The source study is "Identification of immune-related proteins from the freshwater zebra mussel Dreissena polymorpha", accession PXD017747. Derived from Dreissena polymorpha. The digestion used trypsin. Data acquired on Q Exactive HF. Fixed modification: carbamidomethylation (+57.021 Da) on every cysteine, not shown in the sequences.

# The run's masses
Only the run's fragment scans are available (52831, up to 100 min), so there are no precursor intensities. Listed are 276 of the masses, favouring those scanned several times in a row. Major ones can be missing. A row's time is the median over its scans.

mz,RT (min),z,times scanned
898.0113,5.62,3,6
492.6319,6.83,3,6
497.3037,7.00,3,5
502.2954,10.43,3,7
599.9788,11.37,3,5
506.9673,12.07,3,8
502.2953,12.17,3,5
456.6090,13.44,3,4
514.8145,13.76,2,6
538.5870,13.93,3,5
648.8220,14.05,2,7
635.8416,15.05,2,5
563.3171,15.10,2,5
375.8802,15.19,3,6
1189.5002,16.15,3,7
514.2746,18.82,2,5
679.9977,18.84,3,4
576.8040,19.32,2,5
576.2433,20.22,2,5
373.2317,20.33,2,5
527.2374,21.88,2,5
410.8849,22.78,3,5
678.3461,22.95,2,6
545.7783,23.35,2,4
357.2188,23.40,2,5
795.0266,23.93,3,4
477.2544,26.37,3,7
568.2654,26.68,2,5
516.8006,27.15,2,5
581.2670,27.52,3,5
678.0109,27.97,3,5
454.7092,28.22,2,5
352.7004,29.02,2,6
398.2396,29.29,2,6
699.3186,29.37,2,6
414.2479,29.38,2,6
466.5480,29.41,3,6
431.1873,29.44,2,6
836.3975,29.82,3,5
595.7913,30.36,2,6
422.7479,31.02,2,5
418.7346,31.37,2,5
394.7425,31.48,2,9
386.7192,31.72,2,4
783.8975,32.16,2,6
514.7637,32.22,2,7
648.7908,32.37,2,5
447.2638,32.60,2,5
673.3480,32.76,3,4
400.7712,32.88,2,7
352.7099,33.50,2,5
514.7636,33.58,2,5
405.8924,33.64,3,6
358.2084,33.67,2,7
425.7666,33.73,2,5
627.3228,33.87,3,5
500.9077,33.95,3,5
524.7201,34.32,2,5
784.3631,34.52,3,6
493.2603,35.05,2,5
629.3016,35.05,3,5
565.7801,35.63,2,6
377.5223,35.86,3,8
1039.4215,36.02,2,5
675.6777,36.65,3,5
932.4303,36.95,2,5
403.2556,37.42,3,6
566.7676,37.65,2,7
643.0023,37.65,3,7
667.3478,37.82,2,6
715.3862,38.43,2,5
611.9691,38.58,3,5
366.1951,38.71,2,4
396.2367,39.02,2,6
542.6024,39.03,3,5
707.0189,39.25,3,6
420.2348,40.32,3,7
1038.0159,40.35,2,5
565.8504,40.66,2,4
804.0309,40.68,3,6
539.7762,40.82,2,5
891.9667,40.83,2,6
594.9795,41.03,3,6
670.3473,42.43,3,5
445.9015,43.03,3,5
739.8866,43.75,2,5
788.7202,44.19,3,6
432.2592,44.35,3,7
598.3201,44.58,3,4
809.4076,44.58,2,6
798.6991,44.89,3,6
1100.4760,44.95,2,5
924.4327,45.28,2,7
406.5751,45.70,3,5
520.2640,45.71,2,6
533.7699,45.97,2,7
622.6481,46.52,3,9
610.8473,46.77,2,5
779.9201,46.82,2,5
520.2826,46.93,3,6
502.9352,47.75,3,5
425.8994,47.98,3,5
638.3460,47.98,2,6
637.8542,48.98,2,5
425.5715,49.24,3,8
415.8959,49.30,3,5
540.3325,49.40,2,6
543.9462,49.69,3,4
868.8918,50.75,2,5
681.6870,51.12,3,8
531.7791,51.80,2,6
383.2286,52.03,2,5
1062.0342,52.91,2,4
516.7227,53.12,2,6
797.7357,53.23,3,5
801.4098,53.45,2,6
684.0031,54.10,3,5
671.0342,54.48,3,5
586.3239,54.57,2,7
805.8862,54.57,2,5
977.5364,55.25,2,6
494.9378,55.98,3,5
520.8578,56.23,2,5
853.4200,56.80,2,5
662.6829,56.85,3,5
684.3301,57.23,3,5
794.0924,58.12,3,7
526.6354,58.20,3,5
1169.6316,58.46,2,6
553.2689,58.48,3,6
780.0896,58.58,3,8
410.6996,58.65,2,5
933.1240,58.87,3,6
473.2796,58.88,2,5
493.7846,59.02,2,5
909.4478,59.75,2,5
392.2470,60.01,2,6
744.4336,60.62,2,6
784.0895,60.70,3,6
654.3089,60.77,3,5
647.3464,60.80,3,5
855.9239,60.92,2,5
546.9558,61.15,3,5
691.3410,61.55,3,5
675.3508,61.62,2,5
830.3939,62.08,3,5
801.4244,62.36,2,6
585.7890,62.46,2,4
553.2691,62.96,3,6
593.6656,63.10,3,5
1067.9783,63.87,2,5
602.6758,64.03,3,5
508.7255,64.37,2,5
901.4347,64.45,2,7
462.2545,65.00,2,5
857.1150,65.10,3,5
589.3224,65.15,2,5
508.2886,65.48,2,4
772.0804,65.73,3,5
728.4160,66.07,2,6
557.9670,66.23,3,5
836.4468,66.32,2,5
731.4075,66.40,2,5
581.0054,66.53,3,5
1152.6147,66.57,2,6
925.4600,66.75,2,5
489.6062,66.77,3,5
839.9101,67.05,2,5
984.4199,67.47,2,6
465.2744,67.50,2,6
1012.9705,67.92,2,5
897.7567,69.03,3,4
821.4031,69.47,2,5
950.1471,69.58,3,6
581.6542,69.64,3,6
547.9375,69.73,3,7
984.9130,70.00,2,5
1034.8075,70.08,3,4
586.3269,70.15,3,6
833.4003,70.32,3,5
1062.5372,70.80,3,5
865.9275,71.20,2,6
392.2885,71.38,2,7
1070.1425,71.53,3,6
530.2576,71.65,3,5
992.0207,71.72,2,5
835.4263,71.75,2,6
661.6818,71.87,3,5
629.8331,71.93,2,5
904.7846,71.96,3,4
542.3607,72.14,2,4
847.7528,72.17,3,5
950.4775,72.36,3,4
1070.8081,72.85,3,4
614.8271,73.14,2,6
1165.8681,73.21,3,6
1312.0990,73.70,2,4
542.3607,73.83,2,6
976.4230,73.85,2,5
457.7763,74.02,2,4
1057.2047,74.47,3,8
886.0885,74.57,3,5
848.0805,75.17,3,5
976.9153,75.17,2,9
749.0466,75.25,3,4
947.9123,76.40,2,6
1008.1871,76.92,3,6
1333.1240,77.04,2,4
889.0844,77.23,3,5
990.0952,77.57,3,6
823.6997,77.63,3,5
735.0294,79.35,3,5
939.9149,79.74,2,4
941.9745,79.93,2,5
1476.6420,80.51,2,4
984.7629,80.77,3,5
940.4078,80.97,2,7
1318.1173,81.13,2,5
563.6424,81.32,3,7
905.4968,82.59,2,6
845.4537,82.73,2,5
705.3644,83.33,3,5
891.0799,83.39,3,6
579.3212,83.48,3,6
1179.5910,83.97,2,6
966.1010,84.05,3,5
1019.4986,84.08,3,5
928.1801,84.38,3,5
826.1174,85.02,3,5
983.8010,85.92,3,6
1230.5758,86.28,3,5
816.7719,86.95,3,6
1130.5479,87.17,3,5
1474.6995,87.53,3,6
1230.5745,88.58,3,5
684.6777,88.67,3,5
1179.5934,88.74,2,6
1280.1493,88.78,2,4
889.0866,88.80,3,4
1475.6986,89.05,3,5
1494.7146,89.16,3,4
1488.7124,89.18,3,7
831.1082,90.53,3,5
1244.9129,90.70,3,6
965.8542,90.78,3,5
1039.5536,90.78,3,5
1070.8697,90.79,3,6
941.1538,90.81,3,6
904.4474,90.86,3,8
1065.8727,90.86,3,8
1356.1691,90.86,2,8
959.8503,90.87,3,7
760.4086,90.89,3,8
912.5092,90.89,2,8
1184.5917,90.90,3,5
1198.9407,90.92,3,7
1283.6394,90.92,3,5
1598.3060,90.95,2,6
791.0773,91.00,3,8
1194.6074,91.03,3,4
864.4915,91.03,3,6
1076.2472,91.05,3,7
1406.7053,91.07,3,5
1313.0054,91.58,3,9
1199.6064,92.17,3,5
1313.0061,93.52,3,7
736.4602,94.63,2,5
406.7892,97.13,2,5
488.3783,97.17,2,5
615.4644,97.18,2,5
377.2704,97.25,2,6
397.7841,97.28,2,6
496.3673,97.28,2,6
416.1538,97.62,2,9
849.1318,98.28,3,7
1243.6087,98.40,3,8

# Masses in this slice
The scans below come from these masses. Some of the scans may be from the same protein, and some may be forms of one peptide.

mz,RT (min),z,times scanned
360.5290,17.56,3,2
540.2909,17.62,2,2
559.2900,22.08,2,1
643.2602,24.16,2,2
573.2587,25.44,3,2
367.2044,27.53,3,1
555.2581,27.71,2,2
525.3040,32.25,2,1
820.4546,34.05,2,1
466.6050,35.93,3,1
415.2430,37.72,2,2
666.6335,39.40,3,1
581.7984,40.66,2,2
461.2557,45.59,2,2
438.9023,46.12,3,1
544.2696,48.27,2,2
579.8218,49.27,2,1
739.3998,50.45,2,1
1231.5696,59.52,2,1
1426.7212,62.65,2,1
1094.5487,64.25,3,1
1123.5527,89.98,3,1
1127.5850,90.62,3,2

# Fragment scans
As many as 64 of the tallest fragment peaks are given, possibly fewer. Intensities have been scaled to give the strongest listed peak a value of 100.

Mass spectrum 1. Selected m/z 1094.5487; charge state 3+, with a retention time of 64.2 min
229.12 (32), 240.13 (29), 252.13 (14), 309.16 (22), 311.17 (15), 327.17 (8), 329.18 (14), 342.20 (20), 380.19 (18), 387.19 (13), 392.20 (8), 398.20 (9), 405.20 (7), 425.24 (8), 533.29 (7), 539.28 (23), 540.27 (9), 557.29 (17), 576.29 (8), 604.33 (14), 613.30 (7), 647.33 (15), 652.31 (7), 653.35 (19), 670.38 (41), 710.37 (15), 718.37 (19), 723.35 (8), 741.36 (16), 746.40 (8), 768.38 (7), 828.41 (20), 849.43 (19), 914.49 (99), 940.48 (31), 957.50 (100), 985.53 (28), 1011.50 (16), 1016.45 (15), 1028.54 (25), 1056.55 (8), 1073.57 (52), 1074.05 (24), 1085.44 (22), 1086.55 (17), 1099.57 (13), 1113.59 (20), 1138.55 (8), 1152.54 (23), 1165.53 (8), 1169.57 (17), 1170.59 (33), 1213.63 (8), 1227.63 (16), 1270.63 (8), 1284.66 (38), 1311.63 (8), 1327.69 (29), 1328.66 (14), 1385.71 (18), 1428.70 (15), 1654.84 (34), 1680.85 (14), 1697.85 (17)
Best candidate: unassigned

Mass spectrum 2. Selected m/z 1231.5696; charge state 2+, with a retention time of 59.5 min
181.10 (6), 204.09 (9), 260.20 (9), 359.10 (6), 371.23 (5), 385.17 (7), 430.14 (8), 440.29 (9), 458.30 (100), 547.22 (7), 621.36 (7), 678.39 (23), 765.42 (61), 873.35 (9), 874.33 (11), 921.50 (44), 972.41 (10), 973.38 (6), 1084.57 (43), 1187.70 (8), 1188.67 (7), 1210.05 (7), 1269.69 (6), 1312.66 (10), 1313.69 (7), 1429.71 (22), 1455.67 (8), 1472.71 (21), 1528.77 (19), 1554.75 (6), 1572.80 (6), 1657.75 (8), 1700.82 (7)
Best candidate: VDCTANTEVCGK(carb)YGVSGYPTLK
Conf.: 80%
Next best: none
Matched peaks:
181.10 6 ?
204.09 9 ?
260.20 9 y2
359.10 6 ?
371.23 5 ?
385.17 7 ?
430.14 8 ?
440.29 9 y4-H2O
458.30 100 y4
547.22 7 b5
621.36 7 y5
678.39 23 y6
765.42 61 y7
873.35 9 b8-H2O
874.33 11 b8-NH3
921.50 44 y9
972.41 10 b9-H2O
973.38 6 b9-NH3
1084.57 43 y10
1187.70 8 ?
1188.67 7 ?
1210.05 7 ?
1269.69 6 ?
1312.66 10 y12
1313.69 7 ?
1429.71 22 ?
1455.67 8 y13-NH3
1472.71 21 y13
1528.77 19 ?
1554.75 6 y14-NH3
1572.80 6 ?
1657.75 8 ?
1700.82 7 y15

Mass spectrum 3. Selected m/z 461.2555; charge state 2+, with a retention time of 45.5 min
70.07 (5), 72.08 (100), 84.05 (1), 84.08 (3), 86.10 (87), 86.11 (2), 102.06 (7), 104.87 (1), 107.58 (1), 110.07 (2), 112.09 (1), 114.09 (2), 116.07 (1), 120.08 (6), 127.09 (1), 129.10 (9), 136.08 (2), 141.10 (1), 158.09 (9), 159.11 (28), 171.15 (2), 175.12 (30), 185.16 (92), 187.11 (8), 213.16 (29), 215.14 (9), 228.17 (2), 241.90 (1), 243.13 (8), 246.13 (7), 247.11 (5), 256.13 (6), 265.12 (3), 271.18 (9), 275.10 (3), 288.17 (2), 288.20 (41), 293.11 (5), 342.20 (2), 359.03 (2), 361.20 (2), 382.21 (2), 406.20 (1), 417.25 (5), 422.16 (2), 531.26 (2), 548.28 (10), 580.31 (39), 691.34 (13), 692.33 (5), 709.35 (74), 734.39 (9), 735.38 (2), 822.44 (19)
Best candidate: VLEYELR
Conf.: 99%
Next best: none
Matched peaks:
70.07 5 ?
72.08 100 Imm-V
84.05 1 Imm-E-H2O
84.08 3 ?
86.10 87 Imm-L/I
86.11 2 ?
102.06 7 Imm-E
104.87 1 ?
107.58 1 ?
110.07 2 ?
112.09 1 Imm-R-NH3
114.09 2 ?
116.07 1 ?
120.08 6 ?
127.09 1 ?
129.10 9 ?
136.08 2 Imm-Y
141.10 1 ?
158.09 9 y1-NH3
159.11 28 ?
171.15 2 ?
175.12 30 y1
185.16 92 a2
187.11 8 ?
213.16 29 b2
215.14 9 internal LE-CO
228.17 2 ?
241.90 1 ?
243.13 8 internal LE
246.13 7 ?
247.11 5 ?
256.13 6 ?
265.12 3 internal EY-CO
271.18 9 y2-NH3
275.10 3 internal EY-H2O
288.17 2 ?
288.20 41 y2
293.11 5 internal EY
342.20 2 b3
359.03 2 ?
361.20 2 ?
382.21 2 ?
406.20 1 ?
417.25 5 y3
422.16 2 ?
531.26 2 ?
548.28 10 ?
580.31 39 y4
691.34 13 y5-H2O
692.33 5 y5-NH3
709.35 74 y5
734.39 9 ?
735.38 2 ?
822.44 19 y6

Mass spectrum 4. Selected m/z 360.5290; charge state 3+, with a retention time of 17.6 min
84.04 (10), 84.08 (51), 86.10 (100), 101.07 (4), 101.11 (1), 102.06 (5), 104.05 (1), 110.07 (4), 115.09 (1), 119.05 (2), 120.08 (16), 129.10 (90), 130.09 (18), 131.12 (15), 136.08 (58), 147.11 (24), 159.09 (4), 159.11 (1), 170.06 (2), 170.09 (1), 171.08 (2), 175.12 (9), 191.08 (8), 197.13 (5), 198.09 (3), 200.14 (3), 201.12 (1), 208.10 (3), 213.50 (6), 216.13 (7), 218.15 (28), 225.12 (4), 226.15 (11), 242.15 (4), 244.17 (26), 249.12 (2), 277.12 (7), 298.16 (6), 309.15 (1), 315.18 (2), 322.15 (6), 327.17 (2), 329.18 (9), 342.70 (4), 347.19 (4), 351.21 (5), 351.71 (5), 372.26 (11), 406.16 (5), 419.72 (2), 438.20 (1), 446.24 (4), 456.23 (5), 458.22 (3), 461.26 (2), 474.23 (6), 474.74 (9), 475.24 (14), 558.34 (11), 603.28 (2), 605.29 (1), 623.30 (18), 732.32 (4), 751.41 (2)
Best candidate: LQSKFEEAK
Conf.: 99%
Next best: none
Matched peaks:
84.04 10 Imm-E-H2O
84.08 51 Imm-K-NH3
86.10 100 Imm-L/I
101.07 4 Imm-Q
101.11 1 Imm-K
102.06 5 Imm-E
104.05 1 ?
110.07 4 ?
115.09 1 ?
119.05 2 ?
120.08 16 Imm-F
129.10 90 y1-H2O
130.09 18 y1-NH3
131.12 15 ?
136.08 58 ?
147.11 24 y1
159.09 4 ?
159.11 1 ?
170.06 2 ?
170.09 1 ?
171.08 2 ?
175.12 9 ?
191.08 8 ?
197.13 5 ?
198.09 3 ?
200.14 3 y2-H2O
201.12 1 y2-NH3
208.10 3 ?
213.50 6 ?
216.13 7 ?
218.15 28 y2
225.12 4 b2-NH3
226.15 11 ?
242.15 4 b2
244.17 26 ?
249.12 2 ?
277.12 7 ?
298.16 6 ?
309.15 1 ?
315.18 2 ?
322.15 6 ?
327.17 2 ?
329.18 9 b3
342.70 4 ?
347.19 4 y3
351.21 5 ?
351.71 5 ?
372.26 11 ?
406.16 5 internal FEE
419.72 2 y7++
438.20 1 ?
446.24 4 ?
456.23 5 ?
458.22 3 ?
461.26 2 ?
474.23 6 ?
474.74 9 y8-H2O++
475.24 14 y8-NH3++
558.34 11 ?
603.28 2 ?
605.29 1 y5-H2O
623.30 18 y5
732.32 4 ?
751.41 2 ?

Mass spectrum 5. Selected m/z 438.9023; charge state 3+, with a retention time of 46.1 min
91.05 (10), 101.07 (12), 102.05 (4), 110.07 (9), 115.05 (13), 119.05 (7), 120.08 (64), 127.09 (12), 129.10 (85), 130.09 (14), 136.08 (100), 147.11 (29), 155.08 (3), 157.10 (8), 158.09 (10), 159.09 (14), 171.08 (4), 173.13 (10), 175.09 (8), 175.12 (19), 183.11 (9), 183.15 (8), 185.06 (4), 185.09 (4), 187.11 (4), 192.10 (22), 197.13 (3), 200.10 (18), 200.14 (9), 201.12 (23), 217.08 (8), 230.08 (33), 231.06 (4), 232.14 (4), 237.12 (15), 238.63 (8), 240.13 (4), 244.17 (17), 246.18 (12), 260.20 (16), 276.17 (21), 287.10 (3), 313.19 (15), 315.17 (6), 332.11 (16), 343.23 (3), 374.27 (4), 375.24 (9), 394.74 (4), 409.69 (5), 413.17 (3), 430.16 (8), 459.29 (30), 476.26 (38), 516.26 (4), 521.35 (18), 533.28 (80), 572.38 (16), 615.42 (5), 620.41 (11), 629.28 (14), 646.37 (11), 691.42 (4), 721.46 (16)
Best candidate: YTDDVTVFKVK
Conf.: 99%
Next best: none
Matched peaks:
91.05 10 ?
101.07 12 ?
102.05 4 ?
110.07 9 ?
115.05 13 ?
119.05 7 ?
120.08 64 Imm-F
127.09 12 ?
129.10 85 y1-H2O
130.09 14 y1-NH3
136.08 100 Imm-Y
147.11 29 y1
155.08 3 ?
157.10 8 ?
158.09 10 ?
159.09 14 ?
171.08 4 ?
173.13 10 ?
175.09 8 ?
175.12 19 ?
183.11 9 ?
183.15 8 ?
185.06 4 ?
185.09 4 ?
187.11 4 ?
192.10 22 ?
197.13 3 ?
200.10 18 ?
200.14 9 ?
201.12 23 ?
217.08 8 ?
230.08 33 ?
231.06 4 ?
232.14 4 ?
237.12 15 a2
238.63 8 ?
240.13 4 ?
244.17 17 ?
246.18 12 y2
260.20 16 ?
276.17 21 ?
287.10 3 ?
313.19 15 ?
315.17 6 ?
332.11 16 internal TDD
343.23 3 ?
374.27 4 y3
375.24 9 internal VFK
394.74 4 ?
409.69 5 ?
413.17 3 ?
430.16 8 ?
459.29 30 ?
476.26 38 ?
516.26 4 ?
521.35 18 y4
533.28 80 ?
572.38 16 ?
615.42 5 ?
620.41 11 y5
629.28 14 ?
646.37 11 ?
691.42 4 ?
721.46 16 y6
Probable second peptide in the scan: GGDLGPFGR [z=2] - 115.05 b2 | 175.12 y1 | 230.08 b3 | 232.14 y2 | 476.26 y4 | 533.28 y5 | 646.37 y6

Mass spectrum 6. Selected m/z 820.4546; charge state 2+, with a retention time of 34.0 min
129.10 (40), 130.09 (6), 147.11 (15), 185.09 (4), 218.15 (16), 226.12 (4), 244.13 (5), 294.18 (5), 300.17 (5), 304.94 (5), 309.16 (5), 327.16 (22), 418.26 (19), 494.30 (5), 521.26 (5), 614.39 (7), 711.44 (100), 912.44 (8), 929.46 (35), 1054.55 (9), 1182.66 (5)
Best candidate: AATTLKNNDPPVSLAK
Conf.: 99%
Next best: none
Matched peaks:
129.10 40 y1-H2O
130.09 6 y1-NH3
147.11 15 y1
185.09 4 ?
218.15 16 y2
226.12 4 b3-H2O
244.13 5 b3
294.18 5 internal PPV
300.17 5 ?
304.94 5 ?
309.16 5 ?
327.16 22 b4-H2O
418.26 19 y4
494.30 5 internal PPVSL
521.26 5 ?
614.39 7 y6
711.44 100 y7
912.44 8 b9-NH3
929.46 35 b9
1054.55 9 y10
1182.66 5 y11

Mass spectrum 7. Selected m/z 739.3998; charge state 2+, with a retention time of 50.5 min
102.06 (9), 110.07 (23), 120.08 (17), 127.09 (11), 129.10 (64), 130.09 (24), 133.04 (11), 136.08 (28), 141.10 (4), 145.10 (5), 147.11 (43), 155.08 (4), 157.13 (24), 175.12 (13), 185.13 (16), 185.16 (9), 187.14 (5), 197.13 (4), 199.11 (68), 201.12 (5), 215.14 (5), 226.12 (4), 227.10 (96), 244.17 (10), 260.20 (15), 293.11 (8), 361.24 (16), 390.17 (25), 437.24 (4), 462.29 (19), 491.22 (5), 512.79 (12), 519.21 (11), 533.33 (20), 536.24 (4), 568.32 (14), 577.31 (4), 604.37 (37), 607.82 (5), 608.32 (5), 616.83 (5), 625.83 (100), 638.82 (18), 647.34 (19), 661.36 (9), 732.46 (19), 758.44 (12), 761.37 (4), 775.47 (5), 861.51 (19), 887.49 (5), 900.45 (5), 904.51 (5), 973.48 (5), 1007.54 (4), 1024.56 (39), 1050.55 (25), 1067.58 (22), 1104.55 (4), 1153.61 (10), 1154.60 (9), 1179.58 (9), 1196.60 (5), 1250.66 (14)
Best candidate: unidentified

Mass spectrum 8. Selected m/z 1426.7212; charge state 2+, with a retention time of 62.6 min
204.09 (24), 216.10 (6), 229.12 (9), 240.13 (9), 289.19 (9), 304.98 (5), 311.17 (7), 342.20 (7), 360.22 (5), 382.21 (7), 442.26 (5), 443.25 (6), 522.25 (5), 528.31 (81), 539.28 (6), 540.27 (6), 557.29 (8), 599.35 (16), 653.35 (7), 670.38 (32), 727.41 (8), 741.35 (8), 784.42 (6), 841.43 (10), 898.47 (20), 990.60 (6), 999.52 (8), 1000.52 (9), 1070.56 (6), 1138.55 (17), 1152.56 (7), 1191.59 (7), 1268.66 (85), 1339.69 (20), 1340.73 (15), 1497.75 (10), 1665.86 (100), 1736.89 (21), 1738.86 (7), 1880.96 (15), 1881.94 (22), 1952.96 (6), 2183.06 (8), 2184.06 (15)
Best candidate: DLITNIGSSAGSAPAASAPTATGGGGAAPAAAAK
Conf.: 99%
Next best: none
Matched peaks:
204.09 24 ?
216.10 6 internal TN
229.12 9 b2
240.13 9 internal APA
289.19 9 y3
304.98 5 ?
311.17 7 internal APAA
342.20 7 b3
360.22 5 y4
382.21 7 internal PAAAA
442.26 5 internal LITN
443.25 6 b4
522.25 5 ?
528.31 81 y6
539.28 6 b5-H2O
540.27 6 b5-NH3
557.29 8 b5
599.35 16 y7
653.35 7 b6-NH3
670.38 32 b6
727.41 8 b7
741.35 8 ?
784.42 6 y10
841.43 10 ?
898.47 20 y12
990.60 6 ?
999.52 8 y13
1000.52 9 ?
1070.56 6 y14
1138.55 17 ?
1152.56 7 ?
1191.59 7 ?
1268.66 85 y16
1339.69 20 y17
1340.73 15 ?
1497.75 10 y19
1665.86 100 y21
1736.89 21 y22
1738.86 7 ?
1880.96 15 y24
1881.94 22 ?
1952.96 6 ?
2183.06 8 b26
2184.06 15 b26 isotope

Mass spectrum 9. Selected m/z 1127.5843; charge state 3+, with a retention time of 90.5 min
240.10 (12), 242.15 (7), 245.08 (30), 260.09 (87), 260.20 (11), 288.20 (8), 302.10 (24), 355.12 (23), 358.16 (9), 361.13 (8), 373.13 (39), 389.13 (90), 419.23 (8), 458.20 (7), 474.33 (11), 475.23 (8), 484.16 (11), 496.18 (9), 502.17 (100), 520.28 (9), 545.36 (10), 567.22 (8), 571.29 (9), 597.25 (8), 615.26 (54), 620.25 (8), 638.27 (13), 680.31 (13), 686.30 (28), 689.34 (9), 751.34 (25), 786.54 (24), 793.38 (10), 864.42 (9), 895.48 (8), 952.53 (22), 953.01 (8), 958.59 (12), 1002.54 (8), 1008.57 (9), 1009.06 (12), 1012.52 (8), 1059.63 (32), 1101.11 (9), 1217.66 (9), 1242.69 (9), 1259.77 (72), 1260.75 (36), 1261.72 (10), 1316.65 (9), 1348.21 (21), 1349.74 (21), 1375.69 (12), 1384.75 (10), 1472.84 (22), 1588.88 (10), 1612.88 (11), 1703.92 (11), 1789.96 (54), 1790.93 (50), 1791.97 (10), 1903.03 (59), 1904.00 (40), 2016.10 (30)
Best candidate: (ac)-ASGDELACTYAALILSDDNVSITGDKIATILK
Conf.: 90%
Next best: none
Matched peaks:
240.10 12 b3-H2O
242.15 7 ?
245.08 30 internal DE
260.09 87 internal SGD
260.20 11 y2
288.20 8 ?
302.10 24 internal GDE
355.12 23 b4-H2O
358.16 9 internal DEL
361.13 8 ?
373.13 39 b4
389.13 90 internal SGDE
419.23 8 internal YAAL
458.20 7 ?
474.33 11 y4
475.23 8 ?
484.16 11 b5-H2O
496.18 9 internal ACTY
502.17 100 b5
520.28 9 ?
545.36 10 y5
567.22 8 ?
571.29 9 ?
597.25 8 b6-H2O
615.26 54 b6
620.25 8 ?
638.27 13 ?
680.31 13 ?
686.30 28 b7
689.34 9 ?
751.34 25 ?
786.54 24 y7
793.38 10 ?
864.42 9 ?
895.48 8 y17++
952.53 22 ?
953.01 8 ?
958.59 12 y9
1002.54 8 ?
1008.57 9 y19++
1009.06 12 ?
1012.52 8 ?
1059.63 32 y10
1101.11 9 ?
1217.66 9 y23++
1242.69 9 ?
1259.77 72 y12
1260.75 36 ?
1261.72 10 ?
1316.65 9 ?
1348.21 21 y25++
1349.74 21 ?
1375.69 12 ?
1384.75 10 ?
1472.84 22 ?
1588.88 10 ?
1612.88 11 ?
1703.92 11 ?
1789.96 54 y17
1790.93 50 ?
1791.97 10 ?
1903.03 59 y18
1904.00 40 ?
2016.10 30 y19

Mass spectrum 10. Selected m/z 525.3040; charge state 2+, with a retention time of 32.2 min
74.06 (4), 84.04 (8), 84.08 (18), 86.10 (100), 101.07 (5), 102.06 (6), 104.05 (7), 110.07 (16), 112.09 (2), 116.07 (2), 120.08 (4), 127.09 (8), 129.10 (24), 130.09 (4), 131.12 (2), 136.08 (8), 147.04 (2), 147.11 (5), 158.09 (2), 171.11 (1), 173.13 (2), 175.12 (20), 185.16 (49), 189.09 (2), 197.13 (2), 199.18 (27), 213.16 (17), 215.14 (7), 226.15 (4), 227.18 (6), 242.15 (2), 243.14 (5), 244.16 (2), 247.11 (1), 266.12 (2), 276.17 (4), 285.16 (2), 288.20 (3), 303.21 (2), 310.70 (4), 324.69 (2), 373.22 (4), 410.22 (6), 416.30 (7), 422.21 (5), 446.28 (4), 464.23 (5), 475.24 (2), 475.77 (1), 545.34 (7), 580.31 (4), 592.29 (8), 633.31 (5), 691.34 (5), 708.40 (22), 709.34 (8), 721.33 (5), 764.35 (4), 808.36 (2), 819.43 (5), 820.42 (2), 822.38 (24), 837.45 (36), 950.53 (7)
Relative to scan 3, this peptide measures about 128.10 Da heavier. Recurring here: that scan's b2. Shifted by that mass: scan 3's y1 to 303.21 (y2 here), y2 to 416.30 (y3 here), y3 to 545.34 (y4 here), y4 to 708.40 (y5 here), y5 to 837.45 (y6 here).
Best candidate: VLEYELRK
Conf.: 99%
Next best: none
Matched peaks:
74.06 4 ?
84.04 8 Imm-E-H2O
84.08 18 Imm-K-NH3
86.10 100 Imm-L/I
101.07 5 ?
102.06 6 Imm-E
104.05 7 ?
110.07 16 ?
112.09 2 Imm-R-NH3
116.07 2 ?
120.08 4 ?
127.09 8 ?
129.10 24 y1-H2O
130.09 4 y1-NH3
131.12 2 ?
136.08 8 Imm-Y
147.04 2 ?
147.11 5 y1
158.09 2 ?
171.11 1 ?
173.13 2 ?
175.12 20 ?
185.16 49 a2
189.09 2 ?
197.13 2 ?
199.18 27 ?
213.16 17 b2
215.14 7 internal LE-CO
226.15 4 ?
227.18 6 ?
242.15 2 ?
243.14 5 internal LE
244.16 2 ?
247.11 1 ?
266.12 2 ?
276.17 4 ?
285.16 2 ?
288.20 3 ?
303.21 2 y2
310.70 4 ?
324.69 2 ?
373.22 4 ?
410.22 6 y6-H2O++
416.30 7 y3
422.21 5 ?
446.28 4 ?
464.23 5 ?
475.24 2 ?
475.77 1 y7++
545.34 7 y4
580.31 4 ?
592.29 8 ?
633.31 5 ?
691.34 5 ?
708.40 22 y5
709.34 8 ?
721.33 5 ?
764.35 4 ?
808.36 2 ?
819.43 5 y6-H2O
820.42 2 y6-NH3
822.38 24 ?
837.45 36 y6
950.53 7 y7

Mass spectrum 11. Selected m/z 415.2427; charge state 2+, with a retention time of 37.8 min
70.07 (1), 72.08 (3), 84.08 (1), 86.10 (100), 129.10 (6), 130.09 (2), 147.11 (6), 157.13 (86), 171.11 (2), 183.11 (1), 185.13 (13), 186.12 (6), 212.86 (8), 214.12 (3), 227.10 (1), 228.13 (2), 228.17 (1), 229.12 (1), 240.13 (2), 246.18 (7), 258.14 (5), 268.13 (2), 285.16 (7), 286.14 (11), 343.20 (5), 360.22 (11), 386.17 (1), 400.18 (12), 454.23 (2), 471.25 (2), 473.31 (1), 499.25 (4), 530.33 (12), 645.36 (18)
Best candidate: ALDGINVK
Conf.: 99%
Next best: none
Matched peaks:
70.07 1 ?
72.08 3 Imm-V
84.08 1 Imm-K-NH3
86.10 100 Imm-L/I
129.10 6 y1-H2O
130.09 2 y1-NH3
147.11 6 y1
157.13 86 a2
171.11 2 internal GI
183.11 1 ?
185.13 13 b2
186.12 6 internal NV-CO
212.86 8 ?
214.12 3 internal NV
227.10 1 ?
228.13 2 internal IN
228.17 1 y2-H2O
229.12 1 internal LD
240.13 2 ?
246.18 7 y2
258.14 5 ?
268.13 2 ?
285.16 7 internal GIN
286.14 11 internal LDG
343.20 5 y3-NH3
360.22 11 y3
386.17 1 ?
400.18 12 internal DGIN
454.23 2 ?
471.25 2 ?
473.31 1 y4
499.25 4 ?
530.33 12 y5
645.36 18 y6

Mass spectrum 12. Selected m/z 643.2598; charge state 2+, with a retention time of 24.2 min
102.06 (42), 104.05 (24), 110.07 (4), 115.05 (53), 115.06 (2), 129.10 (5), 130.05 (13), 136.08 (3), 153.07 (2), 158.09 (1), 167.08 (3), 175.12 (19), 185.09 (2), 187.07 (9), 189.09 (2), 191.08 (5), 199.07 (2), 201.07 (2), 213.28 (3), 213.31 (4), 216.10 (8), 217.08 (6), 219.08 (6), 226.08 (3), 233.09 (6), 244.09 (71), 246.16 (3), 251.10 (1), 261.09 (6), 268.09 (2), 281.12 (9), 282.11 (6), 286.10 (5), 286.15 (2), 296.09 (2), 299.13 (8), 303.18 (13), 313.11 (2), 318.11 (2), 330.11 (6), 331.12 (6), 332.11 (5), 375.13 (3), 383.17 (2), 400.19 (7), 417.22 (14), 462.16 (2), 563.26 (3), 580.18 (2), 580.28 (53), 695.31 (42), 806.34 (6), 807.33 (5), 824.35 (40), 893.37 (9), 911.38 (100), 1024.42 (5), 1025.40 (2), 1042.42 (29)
Best candidate: GGEMSEDYNGAR
Conf.: 99%
Next best: none
Matched peaks:
102.06 42 Imm-E
104.05 24 Imm-M
110.07 4 ?
115.05 53 b2
115.06 2 ?
129.10 5 ?
130.05 13 ?
136.08 3 Imm-Y
153.07 2 ?
158.09 1 y1-NH3
167.08 3 ?
175.12 19 y1
185.09 2 ?
187.07 9 internal GE
189.09 2 internal SE-CO
191.08 5 internal MS-CO
199.07 2 internal SE-H2O
201.07 2 internal MS-H2O
213.28 3 ?
213.31 4 ?
216.10 8 a3
217.08 6 internal SE
219.08 6 internal MS
226.08 3 b3-H2O
233.09 6 internal EM-CO
244.09 71 b3
246.16 3 y2
251.10 1 ?
261.09 6 internal EM
268.09 2 ?
281.12 9 ?
282.11 6 ?
286.10 5 ?
286.15 2 y3-NH3
296.09 2 ?
299.13 8 ?
303.18 13 y3
313.11 2 ?
318.11 2 internal GEM
330.11 6 ?
331.12 6 ?
332.11 5 internal SED
375.13 3 b4
383.17 2 ?
400.19 7 y4-NH3
417.22 14 y4
462.16 2 ?
563.26 3 y5-NH3
580.18 2 ?
580.28 53 y5
695.31 42 y6
806.34 6 y7-H2O
807.33 5 ?
824.35 40 y7
893.37 9 y8-H2O
911.38 100 y8
1024.42 5 y9-H2O
1025.40 2 y9-NH3
1042.42 29 y9

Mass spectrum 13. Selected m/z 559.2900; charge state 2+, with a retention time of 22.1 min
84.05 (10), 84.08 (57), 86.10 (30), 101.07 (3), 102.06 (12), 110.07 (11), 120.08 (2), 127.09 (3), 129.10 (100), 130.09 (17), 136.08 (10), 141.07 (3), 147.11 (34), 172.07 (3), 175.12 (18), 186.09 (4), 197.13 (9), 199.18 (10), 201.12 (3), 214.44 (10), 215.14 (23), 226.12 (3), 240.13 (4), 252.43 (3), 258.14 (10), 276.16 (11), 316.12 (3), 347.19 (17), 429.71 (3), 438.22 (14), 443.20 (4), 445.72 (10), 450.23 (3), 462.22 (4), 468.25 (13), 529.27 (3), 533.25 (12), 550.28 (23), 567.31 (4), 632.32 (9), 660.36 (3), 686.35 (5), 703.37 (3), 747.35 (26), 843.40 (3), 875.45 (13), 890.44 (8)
Best candidate: ELKDVADAEK
Conf.: 99%
Next best: none
Matched peaks:
84.05 10 Imm-E-H2O
84.08 57 Imm-K-NH3
86.10 30 Imm-L/I
101.07 3 ?
102.06 12 a1
110.07 11 ?
120.08 2 ?
127.09 3 ?
129.10 100 y1-H2O
130.09 17 y1-NH3
136.08 10 ?
141.07 3 ?
147.11 34 y1
172.07 3 ?
175.12 18 ?
186.09 4 ?
197.13 9 ?
199.18 10 ?
201.12 3 ?
214.44 10 ?
215.14 23 a2
226.12 3 ?
240.13 4 ?
252.43 3 ?
258.14 10 y2-H2O
276.16 11 ?
316.12 3 internal DAE
347.19 17 y3
429.71 3 y8-NH3++
438.22 14 y8++
443.20 4 ?
445.72 10 ?
450.23 3 ?
462.22 4 y4
468.25 13 b4-H2O
529.27 3 ?
533.25 12 y5
550.28 23 parent-H2O++
567.31 4 b5-H2O
632.32 9 y6
660.36 3 ?
686.35 5 ?
703.37 3 ?
747.35 26 y7
843.40 3 ?
875.45 13 y8
890.44 8 ?

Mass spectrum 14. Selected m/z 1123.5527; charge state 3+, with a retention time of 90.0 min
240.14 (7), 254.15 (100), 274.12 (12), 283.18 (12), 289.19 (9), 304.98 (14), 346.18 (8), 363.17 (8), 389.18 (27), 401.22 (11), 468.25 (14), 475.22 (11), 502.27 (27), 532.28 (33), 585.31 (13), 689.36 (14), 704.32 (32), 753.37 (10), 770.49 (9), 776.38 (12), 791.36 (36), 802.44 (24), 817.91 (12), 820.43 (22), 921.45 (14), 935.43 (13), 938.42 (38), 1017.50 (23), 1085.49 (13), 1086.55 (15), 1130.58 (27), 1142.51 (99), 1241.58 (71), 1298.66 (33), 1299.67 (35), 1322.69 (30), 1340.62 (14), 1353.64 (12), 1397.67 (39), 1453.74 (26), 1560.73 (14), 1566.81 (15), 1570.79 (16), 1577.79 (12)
Best candidate: ELKDVADAEKFVANFEYGVVGFFSGDNEAAK as its M+2 isotope
Conf.: 85%
Next best: none
Matched peaks:
240.14 7 ?
254.15 100 ?
274.12 12 ?
283.18 12 ?
289.19 9 y3
304.98 14 ?
346.18 8 ?
363.17 8 ?
389.18 27 ?
401.22 11 ?
468.25 14 b4-H2O
475.22 11 ?
502.27 27 ?
532.28 33 y5
585.31 13 ?
689.36 14 ?
704.32 32 y7
753.37 10 b7-H2O
770.49 9 ?
776.38 12 ?
791.36 36 y8
802.44 24 ?
817.91 12 ?
820.43 22 ?
921.45 14 ?
935.43 13 ?
938.42 38 y9
1017.50 23 ?
1085.49 13 y10
1086.55 15 ?
1130.58 27 ?
1142.51 99 y11
1241.58 71 y12
1298.66 33 ?
1299.67 35 ?
1322.69 30 ?
1340.62 14 y13
1353.64 12 ?
1397.67 39 y14
1453.74 26 ?
1560.73 14 y15
1566.81 15 ?
1570.79 16 ?
1577.79 12 ?

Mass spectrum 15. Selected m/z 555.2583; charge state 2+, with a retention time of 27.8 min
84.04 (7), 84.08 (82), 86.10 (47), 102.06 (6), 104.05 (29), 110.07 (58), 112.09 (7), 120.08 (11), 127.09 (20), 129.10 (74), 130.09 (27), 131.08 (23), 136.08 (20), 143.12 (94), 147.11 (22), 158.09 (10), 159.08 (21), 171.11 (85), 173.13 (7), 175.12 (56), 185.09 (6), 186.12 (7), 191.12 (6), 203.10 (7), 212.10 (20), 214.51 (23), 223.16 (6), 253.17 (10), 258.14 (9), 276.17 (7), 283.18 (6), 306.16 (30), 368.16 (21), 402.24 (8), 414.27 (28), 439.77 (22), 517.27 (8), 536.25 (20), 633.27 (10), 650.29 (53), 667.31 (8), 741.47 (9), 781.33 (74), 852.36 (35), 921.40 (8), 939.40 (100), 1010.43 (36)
Best candidate: VASAMNTEMR
Conf.: 99%
Next best: none
Matched peaks:
84.04 7 Imm-E-H2O
84.08 82 ?
86.10 47 ?
102.06 6 Imm-E
104.05 29 Imm-M
110.07 58 ?
112.09 7 Imm-R-NH3
120.08 11 ?
127.09 20 ?
129.10 74 ?
130.09 27 ?
131.08 23 internal AS-CO
136.08 20 ?
143.12 94 a2
147.11 22 ?
158.09 10 y1-NH3
159.08 21 internal AS
171.11 85 b2
173.13 7 ?
175.12 56 y1
185.09 6 ?
186.12 7 ?
191.12 6 ?
203.10 7 ?
212.10 20 ?
214.51 23 ?
223.16 6 ?
253.17 10 ?
258.14 9 b3
276.17 7 ?
283.18 6 ?
306.16 30 y2
368.16 21 ?
402.24 8 ?
414.27 28 ?
439.77 22 ?
517.27 8 ?
536.25 20 y4
633.27 10 y5-NH3
650.29 53 y5
667.31 8 ?
741.47 9 ?
781.33 74 y6
852.36 35 y7
921.40 8 y8-H2O
939.40 100 y8
1010.43 36 y9

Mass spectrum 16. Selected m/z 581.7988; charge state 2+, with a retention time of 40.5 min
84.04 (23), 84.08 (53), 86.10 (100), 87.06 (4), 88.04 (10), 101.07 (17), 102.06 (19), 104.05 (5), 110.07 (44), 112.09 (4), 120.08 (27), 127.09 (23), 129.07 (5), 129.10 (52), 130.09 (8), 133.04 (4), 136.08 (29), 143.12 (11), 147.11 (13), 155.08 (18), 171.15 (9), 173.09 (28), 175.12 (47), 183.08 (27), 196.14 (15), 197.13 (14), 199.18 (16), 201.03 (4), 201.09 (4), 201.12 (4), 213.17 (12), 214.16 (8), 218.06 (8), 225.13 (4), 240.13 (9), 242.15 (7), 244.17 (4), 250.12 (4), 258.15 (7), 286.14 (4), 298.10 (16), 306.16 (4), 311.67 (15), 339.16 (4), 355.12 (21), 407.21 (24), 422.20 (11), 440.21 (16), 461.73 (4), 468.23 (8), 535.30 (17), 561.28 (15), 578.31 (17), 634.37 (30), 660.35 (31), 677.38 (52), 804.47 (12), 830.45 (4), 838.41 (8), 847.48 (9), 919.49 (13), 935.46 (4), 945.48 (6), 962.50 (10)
Best candidate: EADGIVK(carb)TMR
Conf.: 90%
Next best: none
Matched peaks:
84.04 23 Imm-E-H2O
84.08 53 ?
86.10 100 Imm-L/I
87.06 4 ?
88.04 10 Imm-D
101.07 17 ?
102.06 19 a1
104.05 5 Imm-M
110.07 44 ?
112.09 4 Imm-R-NH3
120.08 27 ?
127.09 23 ?
129.07 5 ?
129.10 52 ?
130.09 8 ?
133.04 4 ?
136.08 29 ?
143.12 11 ?
147.11 13 ?
155.08 18 ?
171.15 9 ?
173.09 28 a2
175.12 47 y1
183.08 27 b2-H2O
196.14 15 ?
197.13 14 ?
199.18 16 ?
201.03 4 ?
201.09 4 b2
201.12 4 ?
213.17 12 ?
214.16 8 ?
218.06 8 ?
225.13 4 ?
240.13 9 ?
242.15 7 ?
244.17 4 ?
250.12 4 ?
258.15 7 ?
286.14 4 internal DGI
298.10 16 b3-H2O
306.16 4 y2
311.67 15 ?
339.16 4 ?
355.12 21 b4-H2O
407.21 24 y3
422.20 11 ?
440.21 16 ?
461.73 4 ?
468.23 8 ?
535.30 17 ?
561.28 15 y4-NH3
578.31 17 y4
634.37 30 ?
660.35 31 y5-NH3
677.38 52 y5
804.47 12 ?
830.45 4 y7-NH3
838.41 8 ?
847.48 9 y7
919.49 13 ?
935.46 4 ?
945.48 6 y8-NH3
962.50 10 y8

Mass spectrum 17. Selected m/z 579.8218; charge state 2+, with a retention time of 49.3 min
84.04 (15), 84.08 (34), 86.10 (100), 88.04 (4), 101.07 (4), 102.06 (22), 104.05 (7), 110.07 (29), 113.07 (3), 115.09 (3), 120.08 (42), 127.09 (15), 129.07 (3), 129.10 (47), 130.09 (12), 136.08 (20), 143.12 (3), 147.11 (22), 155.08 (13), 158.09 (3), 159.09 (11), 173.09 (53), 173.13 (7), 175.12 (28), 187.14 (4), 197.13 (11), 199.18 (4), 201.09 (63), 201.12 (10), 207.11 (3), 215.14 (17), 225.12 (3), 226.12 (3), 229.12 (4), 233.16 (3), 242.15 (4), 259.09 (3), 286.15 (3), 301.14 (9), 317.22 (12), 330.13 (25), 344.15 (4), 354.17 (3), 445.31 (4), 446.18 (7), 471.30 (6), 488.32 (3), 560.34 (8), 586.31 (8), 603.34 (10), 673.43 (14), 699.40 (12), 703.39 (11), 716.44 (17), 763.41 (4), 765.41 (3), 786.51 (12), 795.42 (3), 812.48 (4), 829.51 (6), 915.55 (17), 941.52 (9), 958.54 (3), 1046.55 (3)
Best candidate: AEEILDK(carb)GLK
Conf.: 90%
Next best: none
Matched peaks:
84.04 15 Imm-E-H2O
84.08 34 Imm-K-NH3
86.10 100 Imm-L/I
88.04 4 Imm-D
101.07 4 ?
102.06 22 Imm-E
104.05 7 ?
110.07 29 ?
113.07 3 ?
115.09 3 ?
120.08 42 ?
127.09 15 ?
129.07 3 ?
129.10 47 y1-H2O
130.09 12 y1-NH3
136.08 20 ?
143.12 3 ?
147.11 22 y1
155.08 13 ?
158.09 3 ?
159.09 11 ?
173.09 53 a2
173.13 7 ?
175.12 28 ?
187.14 4 ?
197.13 11 ?
199.18 4 ?
201.09 63 b2
201.12 10 internal LD-CO
207.11 3 ?
215.14 17 ?
225.12 3 ?
226.12 3 ?
229.12 4 internal LD
233.16 3 ?
242.15 4 ?
259.09 3 internal EE
286.15 3 ?
301.14 9 ?
317.22 12 y3
330.13 25 b3
344.15 4 ?
354.17 3 ?
445.31 4 ?
446.18 7 ?
471.30 6 y4-NH3
488.32 3 y4
560.34 8 ?
586.31 8 y5-NH3
603.34 10 y5
673.43 14 ?
699.40 12 y6-NH3
703.39 11 ?
716.44 17 y6
763.41 4 ?
765.41 3 ?
786.51 12 ?
795.42 3 ?
812.48 4 y7-NH3
829.51 6 y7
915.55 17 ?
941.52 9 y8-NH3
958.54 3 y8
1046.55 3 ?

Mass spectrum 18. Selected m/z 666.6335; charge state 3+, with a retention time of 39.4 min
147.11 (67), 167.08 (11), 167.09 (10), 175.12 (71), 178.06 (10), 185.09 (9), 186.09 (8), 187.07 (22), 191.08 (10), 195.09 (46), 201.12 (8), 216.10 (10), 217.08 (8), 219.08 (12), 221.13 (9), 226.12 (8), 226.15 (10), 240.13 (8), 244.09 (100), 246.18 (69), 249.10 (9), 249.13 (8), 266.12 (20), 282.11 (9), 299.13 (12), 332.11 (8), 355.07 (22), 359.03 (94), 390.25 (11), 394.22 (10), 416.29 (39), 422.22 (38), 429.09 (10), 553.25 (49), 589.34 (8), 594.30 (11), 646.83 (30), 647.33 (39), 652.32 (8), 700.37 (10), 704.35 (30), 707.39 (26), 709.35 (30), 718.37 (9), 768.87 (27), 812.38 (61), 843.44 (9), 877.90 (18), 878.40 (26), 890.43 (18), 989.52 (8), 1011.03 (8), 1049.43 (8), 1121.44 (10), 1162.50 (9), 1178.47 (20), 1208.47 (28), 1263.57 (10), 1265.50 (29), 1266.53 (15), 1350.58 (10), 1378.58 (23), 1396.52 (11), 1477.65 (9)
Best candidate: GGEMSEDYNGAREADGIVK
Conf.: 99%
Next best: none
Matched peaks:
147.11 67 y1
167.08 11 ?
167.09 10 ?
175.12 71 ?
178.06 10 ?
185.09 9 ?
186.09 8 ?
187.07 22 ?
191.08 10 ?
195.09 46 ?
201.12 8 ?
216.10 10 a3
217.08 8 ?
219.08 12 ?
221.13 9 ?
226.12 8 ?
226.15 10 ?
240.13 8 ?
244.09 100 b3
246.18 69 y2
249.10 9 ?
249.13 8 ?
266.12 20 ?
282.11 9 ?
299.13 12 ?
332.11 8 internal SED
355.07 22 ?
359.03 94 ?
390.25 11 ?
394.22 10 ?
416.29 39 y4
422.22 38 ?
429.09 10 ?
553.25 49 ?
589.34 8 ?
594.30 11 ?
646.83 30 y12++
647.33 39 y12++ isotope
652.32 8 ?
700.37 10 ?
704.35 30 y13++
707.39 26 ?
709.35 30 ?
718.37 9 ?
768.87 27 y14++
812.38 61 y15++
843.44 9 ?
877.90 18 y16++
878.40 26 y16++ isotope
890.43 18 ?
989.52 8 ?
1011.03 8 ?
1049.43 8 ?
1121.44 10 ?
1162.50 9 ?
1178.47 20 ?
1208.47 28 ?
1263.57 10 ?
1265.50 29 ?
1266.53 15 ?
1350.58 10 ?
1378.58 23 ?
1396.52 11 ?
1477.65 9 ?

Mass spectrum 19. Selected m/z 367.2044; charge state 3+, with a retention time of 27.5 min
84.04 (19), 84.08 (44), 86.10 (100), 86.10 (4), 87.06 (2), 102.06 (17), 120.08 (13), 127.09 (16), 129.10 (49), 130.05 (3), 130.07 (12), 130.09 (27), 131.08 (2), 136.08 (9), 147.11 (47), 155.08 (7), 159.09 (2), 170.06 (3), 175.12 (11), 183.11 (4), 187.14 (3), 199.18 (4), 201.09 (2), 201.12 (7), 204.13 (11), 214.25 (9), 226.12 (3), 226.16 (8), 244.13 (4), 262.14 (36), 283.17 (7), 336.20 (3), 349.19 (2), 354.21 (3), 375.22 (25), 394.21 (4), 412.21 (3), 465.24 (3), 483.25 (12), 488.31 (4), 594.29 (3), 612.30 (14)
Best candidate: GPKAEEILDK
Conf.: 99%
Next best: none
Matched peaks:
84.04 19 Imm-E-H2O
84.08 44 Imm-K-NH3
86.10 100 Imm-L/I
86.10 4 ?
87.06 2 ?
102.06 17 Imm-E
120.08 13 ?
127.09 16 a2
129.10 49 y1-H2O
130.05 3 ?
130.07 12 ?
130.09 27 y1-NH3
131.08 2 ?
136.08 9 ?
147.11 47 y1
155.08 7 b2
159.09 2 ?
170.06 3 ?
175.12 11 ?
183.11 4 ?
187.14 3 ?
199.18 4 ?
201.09 2 ?
201.12 7 ?
204.13 11 ?
214.25 9 ?
226.12 3 ?
226.16 8 internal PK
244.13 4 y2-H2O
262.14 36 y2
283.17 7 b3
336.20 3 b4-H2O
349.19 2 ?
354.21 3 b4
375.22 25 y3
394.21 4 ?
412.21 3 ?
465.24 3 b5-H2O
483.25 12 b5
488.31 4 y4
594.29 3 b6-H2O
612.30 14 b6

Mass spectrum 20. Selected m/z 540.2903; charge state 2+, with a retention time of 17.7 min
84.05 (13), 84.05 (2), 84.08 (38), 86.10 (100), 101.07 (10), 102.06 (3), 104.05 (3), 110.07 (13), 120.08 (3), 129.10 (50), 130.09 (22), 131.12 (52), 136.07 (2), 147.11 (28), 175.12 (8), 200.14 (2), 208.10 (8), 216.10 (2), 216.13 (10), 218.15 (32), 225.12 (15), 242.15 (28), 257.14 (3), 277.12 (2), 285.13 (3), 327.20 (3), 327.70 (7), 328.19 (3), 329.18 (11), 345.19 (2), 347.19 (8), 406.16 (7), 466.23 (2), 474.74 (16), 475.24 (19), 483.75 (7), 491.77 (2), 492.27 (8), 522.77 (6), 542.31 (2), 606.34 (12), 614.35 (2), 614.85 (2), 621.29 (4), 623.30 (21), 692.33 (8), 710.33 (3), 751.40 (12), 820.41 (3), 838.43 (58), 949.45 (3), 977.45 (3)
The same neutral mass as scan 4, at another charge and at about the same time. Shared peaks include that scan's b2, b3, y1, y2, y3 and y5.
Best candidate: LQSKFEEAK
Conf.: 99%
Next best: none
Matched peaks:
84.05 13 Imm-E-H2O
84.05 2 ?
84.08 38 Imm-K-NH3
86.10 100 Imm-L/I
101.07 10 Imm-Q
102.06 3 Imm-E
104.05 3 ?
110.07 13 ?
120.08 3 Imm-F
129.10 50 y1-H2O
130.09 22 y1-NH3
131.12 52 ?
136.07 2 ?
147.11 28 y1
175.12 8 ?
200.14 2 y2-H2O
208.10 8 ?
216.10 2 internal QS
216.13 10 internal SK
218.15 32 y2
225.12 15 b2-NH3
242.15 28 b2
257.14 3 ?
277.12 2 internal FE
285.13 3 ?
327.20 3 ?
327.70 7 ?
328.19 3 ?
329.18 11 b3
345.19 2 ?
347.19 8 y3
406.16 7 internal FEE
466.23 2 ?
474.74 16 y8-H2O++
475.24 19 y8-NH3++
483.75 7 y8++
491.77 2 ?
492.27 8 ?
522.77 6 ?
542.31 2 ?
606.34 12 ?
614.35 2 ?
614.85 2 ?
621.29 4 ?
623.30 21 y5
692.33 8 ?
710.33 3 ?
751.40 12 y6
820.41 3 y7-H2O
838.43 58 y7
949.45 3 ?
977.45 3 ?

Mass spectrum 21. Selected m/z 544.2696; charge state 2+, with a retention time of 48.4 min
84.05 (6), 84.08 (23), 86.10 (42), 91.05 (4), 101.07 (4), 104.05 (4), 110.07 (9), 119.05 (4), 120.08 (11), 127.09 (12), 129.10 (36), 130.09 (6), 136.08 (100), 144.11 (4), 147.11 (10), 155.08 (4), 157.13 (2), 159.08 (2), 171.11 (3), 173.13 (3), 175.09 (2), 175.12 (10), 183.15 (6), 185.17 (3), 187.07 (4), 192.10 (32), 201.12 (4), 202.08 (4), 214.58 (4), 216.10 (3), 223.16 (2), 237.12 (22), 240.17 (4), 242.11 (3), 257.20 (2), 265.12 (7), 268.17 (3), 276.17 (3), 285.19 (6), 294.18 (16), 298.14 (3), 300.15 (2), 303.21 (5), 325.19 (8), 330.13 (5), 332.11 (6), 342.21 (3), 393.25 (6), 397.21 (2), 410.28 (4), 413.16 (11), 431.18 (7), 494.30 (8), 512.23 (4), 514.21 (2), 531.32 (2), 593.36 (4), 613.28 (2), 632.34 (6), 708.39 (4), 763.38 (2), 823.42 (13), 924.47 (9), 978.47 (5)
Compared with scan 5, this peptide measures about 227.16 Da lighter. The peaks in common include scan 5's y1. Shifted by that mass: scan 5's y4 to 294.18 (y2 here), y5 to 393.25 (y3 here), y6 to 494.30 (y4 here).
Best candidate: YTDDVTVFK
Conf.: 99%
Next best: none
Matched peaks:
84.05 6 ?
84.08 23 Imm-K-NH3
86.10 42 ?
91.05 4 ?
101.07 4 ?
104.05 4 ?
110.07 9 ?
119.05 4 ?
120.08 11 Imm-F
127.09 12 ?
129.10 36 y1-H2O
130.09 6 y1-NH3
136.08 100 Imm-Y
144.11 4 ?
147.11 10 y1
155.08 4 ?
157.13 2 ?
159.08 2 ?
171.11 3 ?
173.13 3 ?
175.09 2 ?
175.12 10 ?
183.15 6 ?
185.17 3 ?
187.07 4 ?
192.10 32 ?
201.12 4 ?
202.08 4 ?
214.58 4 ?
216.10 3 ?
223.16 2 ?
237.12 22 a2
240.17 4 ?
242.11 3 ?
257.20 2 ?
265.12 7 b2
268.17 3 ?
276.17 3 y2-H2O
285.19 6 ?
294.18 16 y2
298.14 3 ?
300.15 2 ?
303.21 5 ?
325.19 8 ?
330.13 5 internal DDV
332.11 6 ?
342.21 3 ?
393.25 6 y3
397.21 2 ?
410.28 4 ?
413.16 11 ?
431.18 7 internal TDDV
494.30 8 y4
512.23 4 ?
514.21 2 ?
531.32 2 ?
593.36 4 y5
613.28 2 ?
632.34 6 ?
708.39 4 y6
763.38 2 ?
823.42 13 y7
924.47 9 y8
978.47 5 ?

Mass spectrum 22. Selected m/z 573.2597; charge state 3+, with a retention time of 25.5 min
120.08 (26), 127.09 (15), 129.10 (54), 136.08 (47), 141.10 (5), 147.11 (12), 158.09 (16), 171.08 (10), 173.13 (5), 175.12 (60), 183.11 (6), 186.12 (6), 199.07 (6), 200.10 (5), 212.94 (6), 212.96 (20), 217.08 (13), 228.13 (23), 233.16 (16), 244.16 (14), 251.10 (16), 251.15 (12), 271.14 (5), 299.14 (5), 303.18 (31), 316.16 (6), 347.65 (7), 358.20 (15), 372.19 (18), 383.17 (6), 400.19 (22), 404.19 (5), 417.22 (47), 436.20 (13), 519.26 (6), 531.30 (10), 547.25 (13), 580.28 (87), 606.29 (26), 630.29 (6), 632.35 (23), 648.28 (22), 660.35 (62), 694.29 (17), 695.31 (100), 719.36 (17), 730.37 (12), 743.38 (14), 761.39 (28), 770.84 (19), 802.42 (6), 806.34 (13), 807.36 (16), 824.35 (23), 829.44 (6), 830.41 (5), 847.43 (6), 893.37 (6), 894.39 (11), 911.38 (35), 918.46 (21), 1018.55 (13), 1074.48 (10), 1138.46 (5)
Relative to scan 12, the neutral mass is about 432.25 Da heavier. Shared peaks include that scan's y1, y3, y4, y5, y6, y7 and y8.
Best candidate: IFRGGEM(ox)SEDYNGAR
Conf.: 99%
Next best: none
Matched peaks:
120.08 26 Imm-F
127.09 15 ?
129.10 54 ?
136.08 47 Imm-Y
141.10 5 ?
147.11 12 ?
158.09 16 y1-NH3
171.08 10 ?
173.13 5 ?
175.12 60 y1
183.11 6 ?
186.12 6 ?
199.07 6 internal SE-H2O
200.10 5 ?
212.94 6 ?
212.96 20 ?
217.08 13 internal SE
228.13 23 ?
233.16 16 a2
244.16 14 ?
251.10 16 ?
251.15 12 ?
271.14 5 ?
299.14 5 ?
303.18 31 y3
316.16 6 ?
347.65 7 ?
358.20 15 ?
372.19 18 ?
383.17 6 ?
400.19 22 y4-NH3
404.19 5 b7++
417.22 47 y4
436.20 13 ?
519.26 6 ?
531.30 10 b5
547.25 13 ?
580.28 87 y5
606.29 26 ?
630.29 6 ?
632.35 23 a6
648.28 22 ?
660.35 62 b6
694.29 17 ?
695.31 100 y6
719.36 17 ?
730.37 12 ?
743.38 14 b7-CH4SO
761.39 28 ?
770.84 19 ?
802.42 6 ?
806.34 13 y7-H2O
807.36 16 ?
824.35 23 y7
829.44 6 ?
830.41 5 b8-CH4SO
847.43 6 ?
893.37 6 y8-H2O
894.39 11 ?
911.38 35 y8
918.46 21 ?
1018.55 13 ?
1074.48 10 b10-CH4SO
1138.46 5 b10

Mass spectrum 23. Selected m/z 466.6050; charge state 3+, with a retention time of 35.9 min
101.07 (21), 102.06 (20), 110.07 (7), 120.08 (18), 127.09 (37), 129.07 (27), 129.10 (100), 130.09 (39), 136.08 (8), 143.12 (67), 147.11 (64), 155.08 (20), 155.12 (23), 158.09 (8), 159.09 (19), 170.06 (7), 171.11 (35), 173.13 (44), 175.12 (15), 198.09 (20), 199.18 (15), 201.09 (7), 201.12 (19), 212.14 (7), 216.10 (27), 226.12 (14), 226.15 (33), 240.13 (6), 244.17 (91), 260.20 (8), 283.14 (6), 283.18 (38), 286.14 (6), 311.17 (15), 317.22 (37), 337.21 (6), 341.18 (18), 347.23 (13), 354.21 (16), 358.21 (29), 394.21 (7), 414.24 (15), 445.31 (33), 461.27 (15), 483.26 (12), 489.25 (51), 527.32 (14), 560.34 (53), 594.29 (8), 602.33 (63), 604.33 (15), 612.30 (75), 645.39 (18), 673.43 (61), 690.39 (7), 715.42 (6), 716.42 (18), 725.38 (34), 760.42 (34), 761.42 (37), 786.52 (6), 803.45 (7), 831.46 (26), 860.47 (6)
Relative to scan 19, this peptide measures about 298.20 Da heavier. Recurring here: that scan's b2, b3, b4, b5, b6 and y1. Moved by the same mass: that scan's y2 to 560.34 (y5 here), y3 to 673.43 (y6 here), y4 to 786.52 (y7 here).
Best candidate: GPKAEEILDKGLK
Conf.: 99%
Next best: none
Matched peaks:
101.07 21 ?
102.06 20 Imm-E
110.07 7 ?
120.08 18 ?
127.09 37 a2
129.07 27 ?
129.10 100 y1-H2O
130.09 39 y1-NH3
136.08 8 ?
143.12 67 ?
147.11 64 y1
155.08 20 b2
155.12 23 ?
158.09 8 ?
159.09 19 ?
170.06 7 ?
171.11 35 ?
173.13 44 ?
175.12 15 ?
198.09 20 ?
199.18 15 ?
201.09 7 ?
201.12 19 ?
212.14 7 ?
216.10 27 ?
226.12 14 ?
226.15 33 ?
240.13 6 ?
244.17 91 ?
260.20 8 y2
283.14 6 ?
283.18 38 b3
286.14 6 ?
311.17 15 ?
317.22 37 y3
337.21 6 y6++
341.18 18 ?
347.23 13 ?
354.21 16 b4
358.21 29 ?
394.21 7 ?
414.24 15 internal LDKG
445.31 33 y4
461.27 15 ?
483.26 12 b5
489.25 51 ?
527.32 14 ?
560.34 53 y5
594.29 8 b6-H2O
602.33 63 ?
604.33 15 ?
612.30 75 b6
645.39 18 ?
673.43 61 y6
690.39 7 ?
715.42 6 ?
716.42 18 ?
725.38 34 b7
760.42 34 ?
761.42 37 ?
786.52 6 y7
803.45 7 ?
831.46 26 ?
860.47 6 ?

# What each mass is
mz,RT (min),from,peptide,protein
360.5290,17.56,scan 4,LQSKFEEAK,Protein disulfide-isomerase (A0A9D4QRL5)
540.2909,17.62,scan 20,LQSKFEEAK,Protein disulfide-isomerase (A0A9D4QRL5)
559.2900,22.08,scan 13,ELKDVADAEK,Protein disulfide-isomerase (A0A9D4QRL5)
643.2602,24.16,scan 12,GGEMSEDYNGAR,Protein disulfide-isomerase (A0A9D4QRL5)
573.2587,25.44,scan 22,IFRGGEM(ox)SEDYNGAR,Protein disulfide-isomerase (A0A9D4QRL5)
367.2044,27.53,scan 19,GPKAEEILDK,Large ribosomal subunit protein uL5 (A0A9D3Z382)
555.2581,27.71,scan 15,VASAMNTEMR,Protein disulfide-isomerase (A0A9D4QRL5)
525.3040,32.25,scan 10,VLEYELRK,Large ribosomal subunit protein uL5 (A0A9D3Z382)
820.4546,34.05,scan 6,AATTLKNNDPPVSLAK,Protein disulfide-isomerase (A0A9D4QRL5)
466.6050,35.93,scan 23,GPKAEEILDKGLK,Large ribosomal subunit protein uL5 (A0A9D3Z382)
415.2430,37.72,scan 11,ALDGINVK,Large ribosomal subunit protein P1 (A0A9D4DGM2)
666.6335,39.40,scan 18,GGEMSEDYNGAREADGIVK,Protein disulfide-isomerase (A0A9D4QRL5)
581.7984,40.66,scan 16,EADGIVK(carb)TMR,Protein disulfide-isomerase (A0A9D4QRL5)
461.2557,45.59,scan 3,VLEYELR,Large ribosomal subunit protein uL5 (A0A9D3Z382)
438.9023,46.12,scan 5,YTDDVTVFKVK,Protein disulfide-isomerase (A0A9D4QRL5)
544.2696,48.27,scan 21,YTDDVTVFK,Protein disulfide-isomerase (A0A9D4QRL5)
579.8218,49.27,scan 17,AEEILDK(carb)GLK,Large ribosomal subunit protein uL5 (A0A9D3Z382)
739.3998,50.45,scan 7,no label,-
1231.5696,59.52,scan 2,VDCTANTEVCGK(carb)YGVSGYPTLK (uncertain),"Protein disulfide-isomerase (A0A9D4QRL5), if the peptide is right"
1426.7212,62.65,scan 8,DLITNIGSSAGSAPAASAPTATGGGGAAPAAAAK,Large ribosomal subunit protein P1 (A0A9D4DGM2)
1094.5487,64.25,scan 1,no label,-
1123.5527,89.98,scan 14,ELKDVADAEKFVANFEYGVVGFFSGDNEAAK as its M+2 isotope,Protein disulfide-isomerase (A0A9D4QRL5)
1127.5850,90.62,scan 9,(ac)-ASGDELACTYAALILSDDNVSITGDKIATILK,Large ribosomal subunit protein P1 (A0A9D4DGM2)

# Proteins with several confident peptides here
- Scans 3, 10, 17, 19 and 23: 5 peptides of Large ribosomal subunit protein uL5 (DPMN_069290, A0A9D3Z382). These scans cover residues 23-43 of its 125 residues.
- Scans 4, 5, 6, 12, 13, 14, 15, 16, 18, 20, 21 and 22: 11 peptides of Protein disulfide-isomerase (DPMN_114495, A0A9D4QRL5). These scans cover residues 59-74, 97-121, 130-160, 165-174, 201-209 and 212-222 of its 488 residues. Scan 2 may belong here too.
- Scans 8, 9 and 11: 3 peptides of Large ribosomal subunit protein P1 (DPMN_183119, A0A9D4DGM2). These scans cover residues 2-33 and 50-91 of its 116 residues.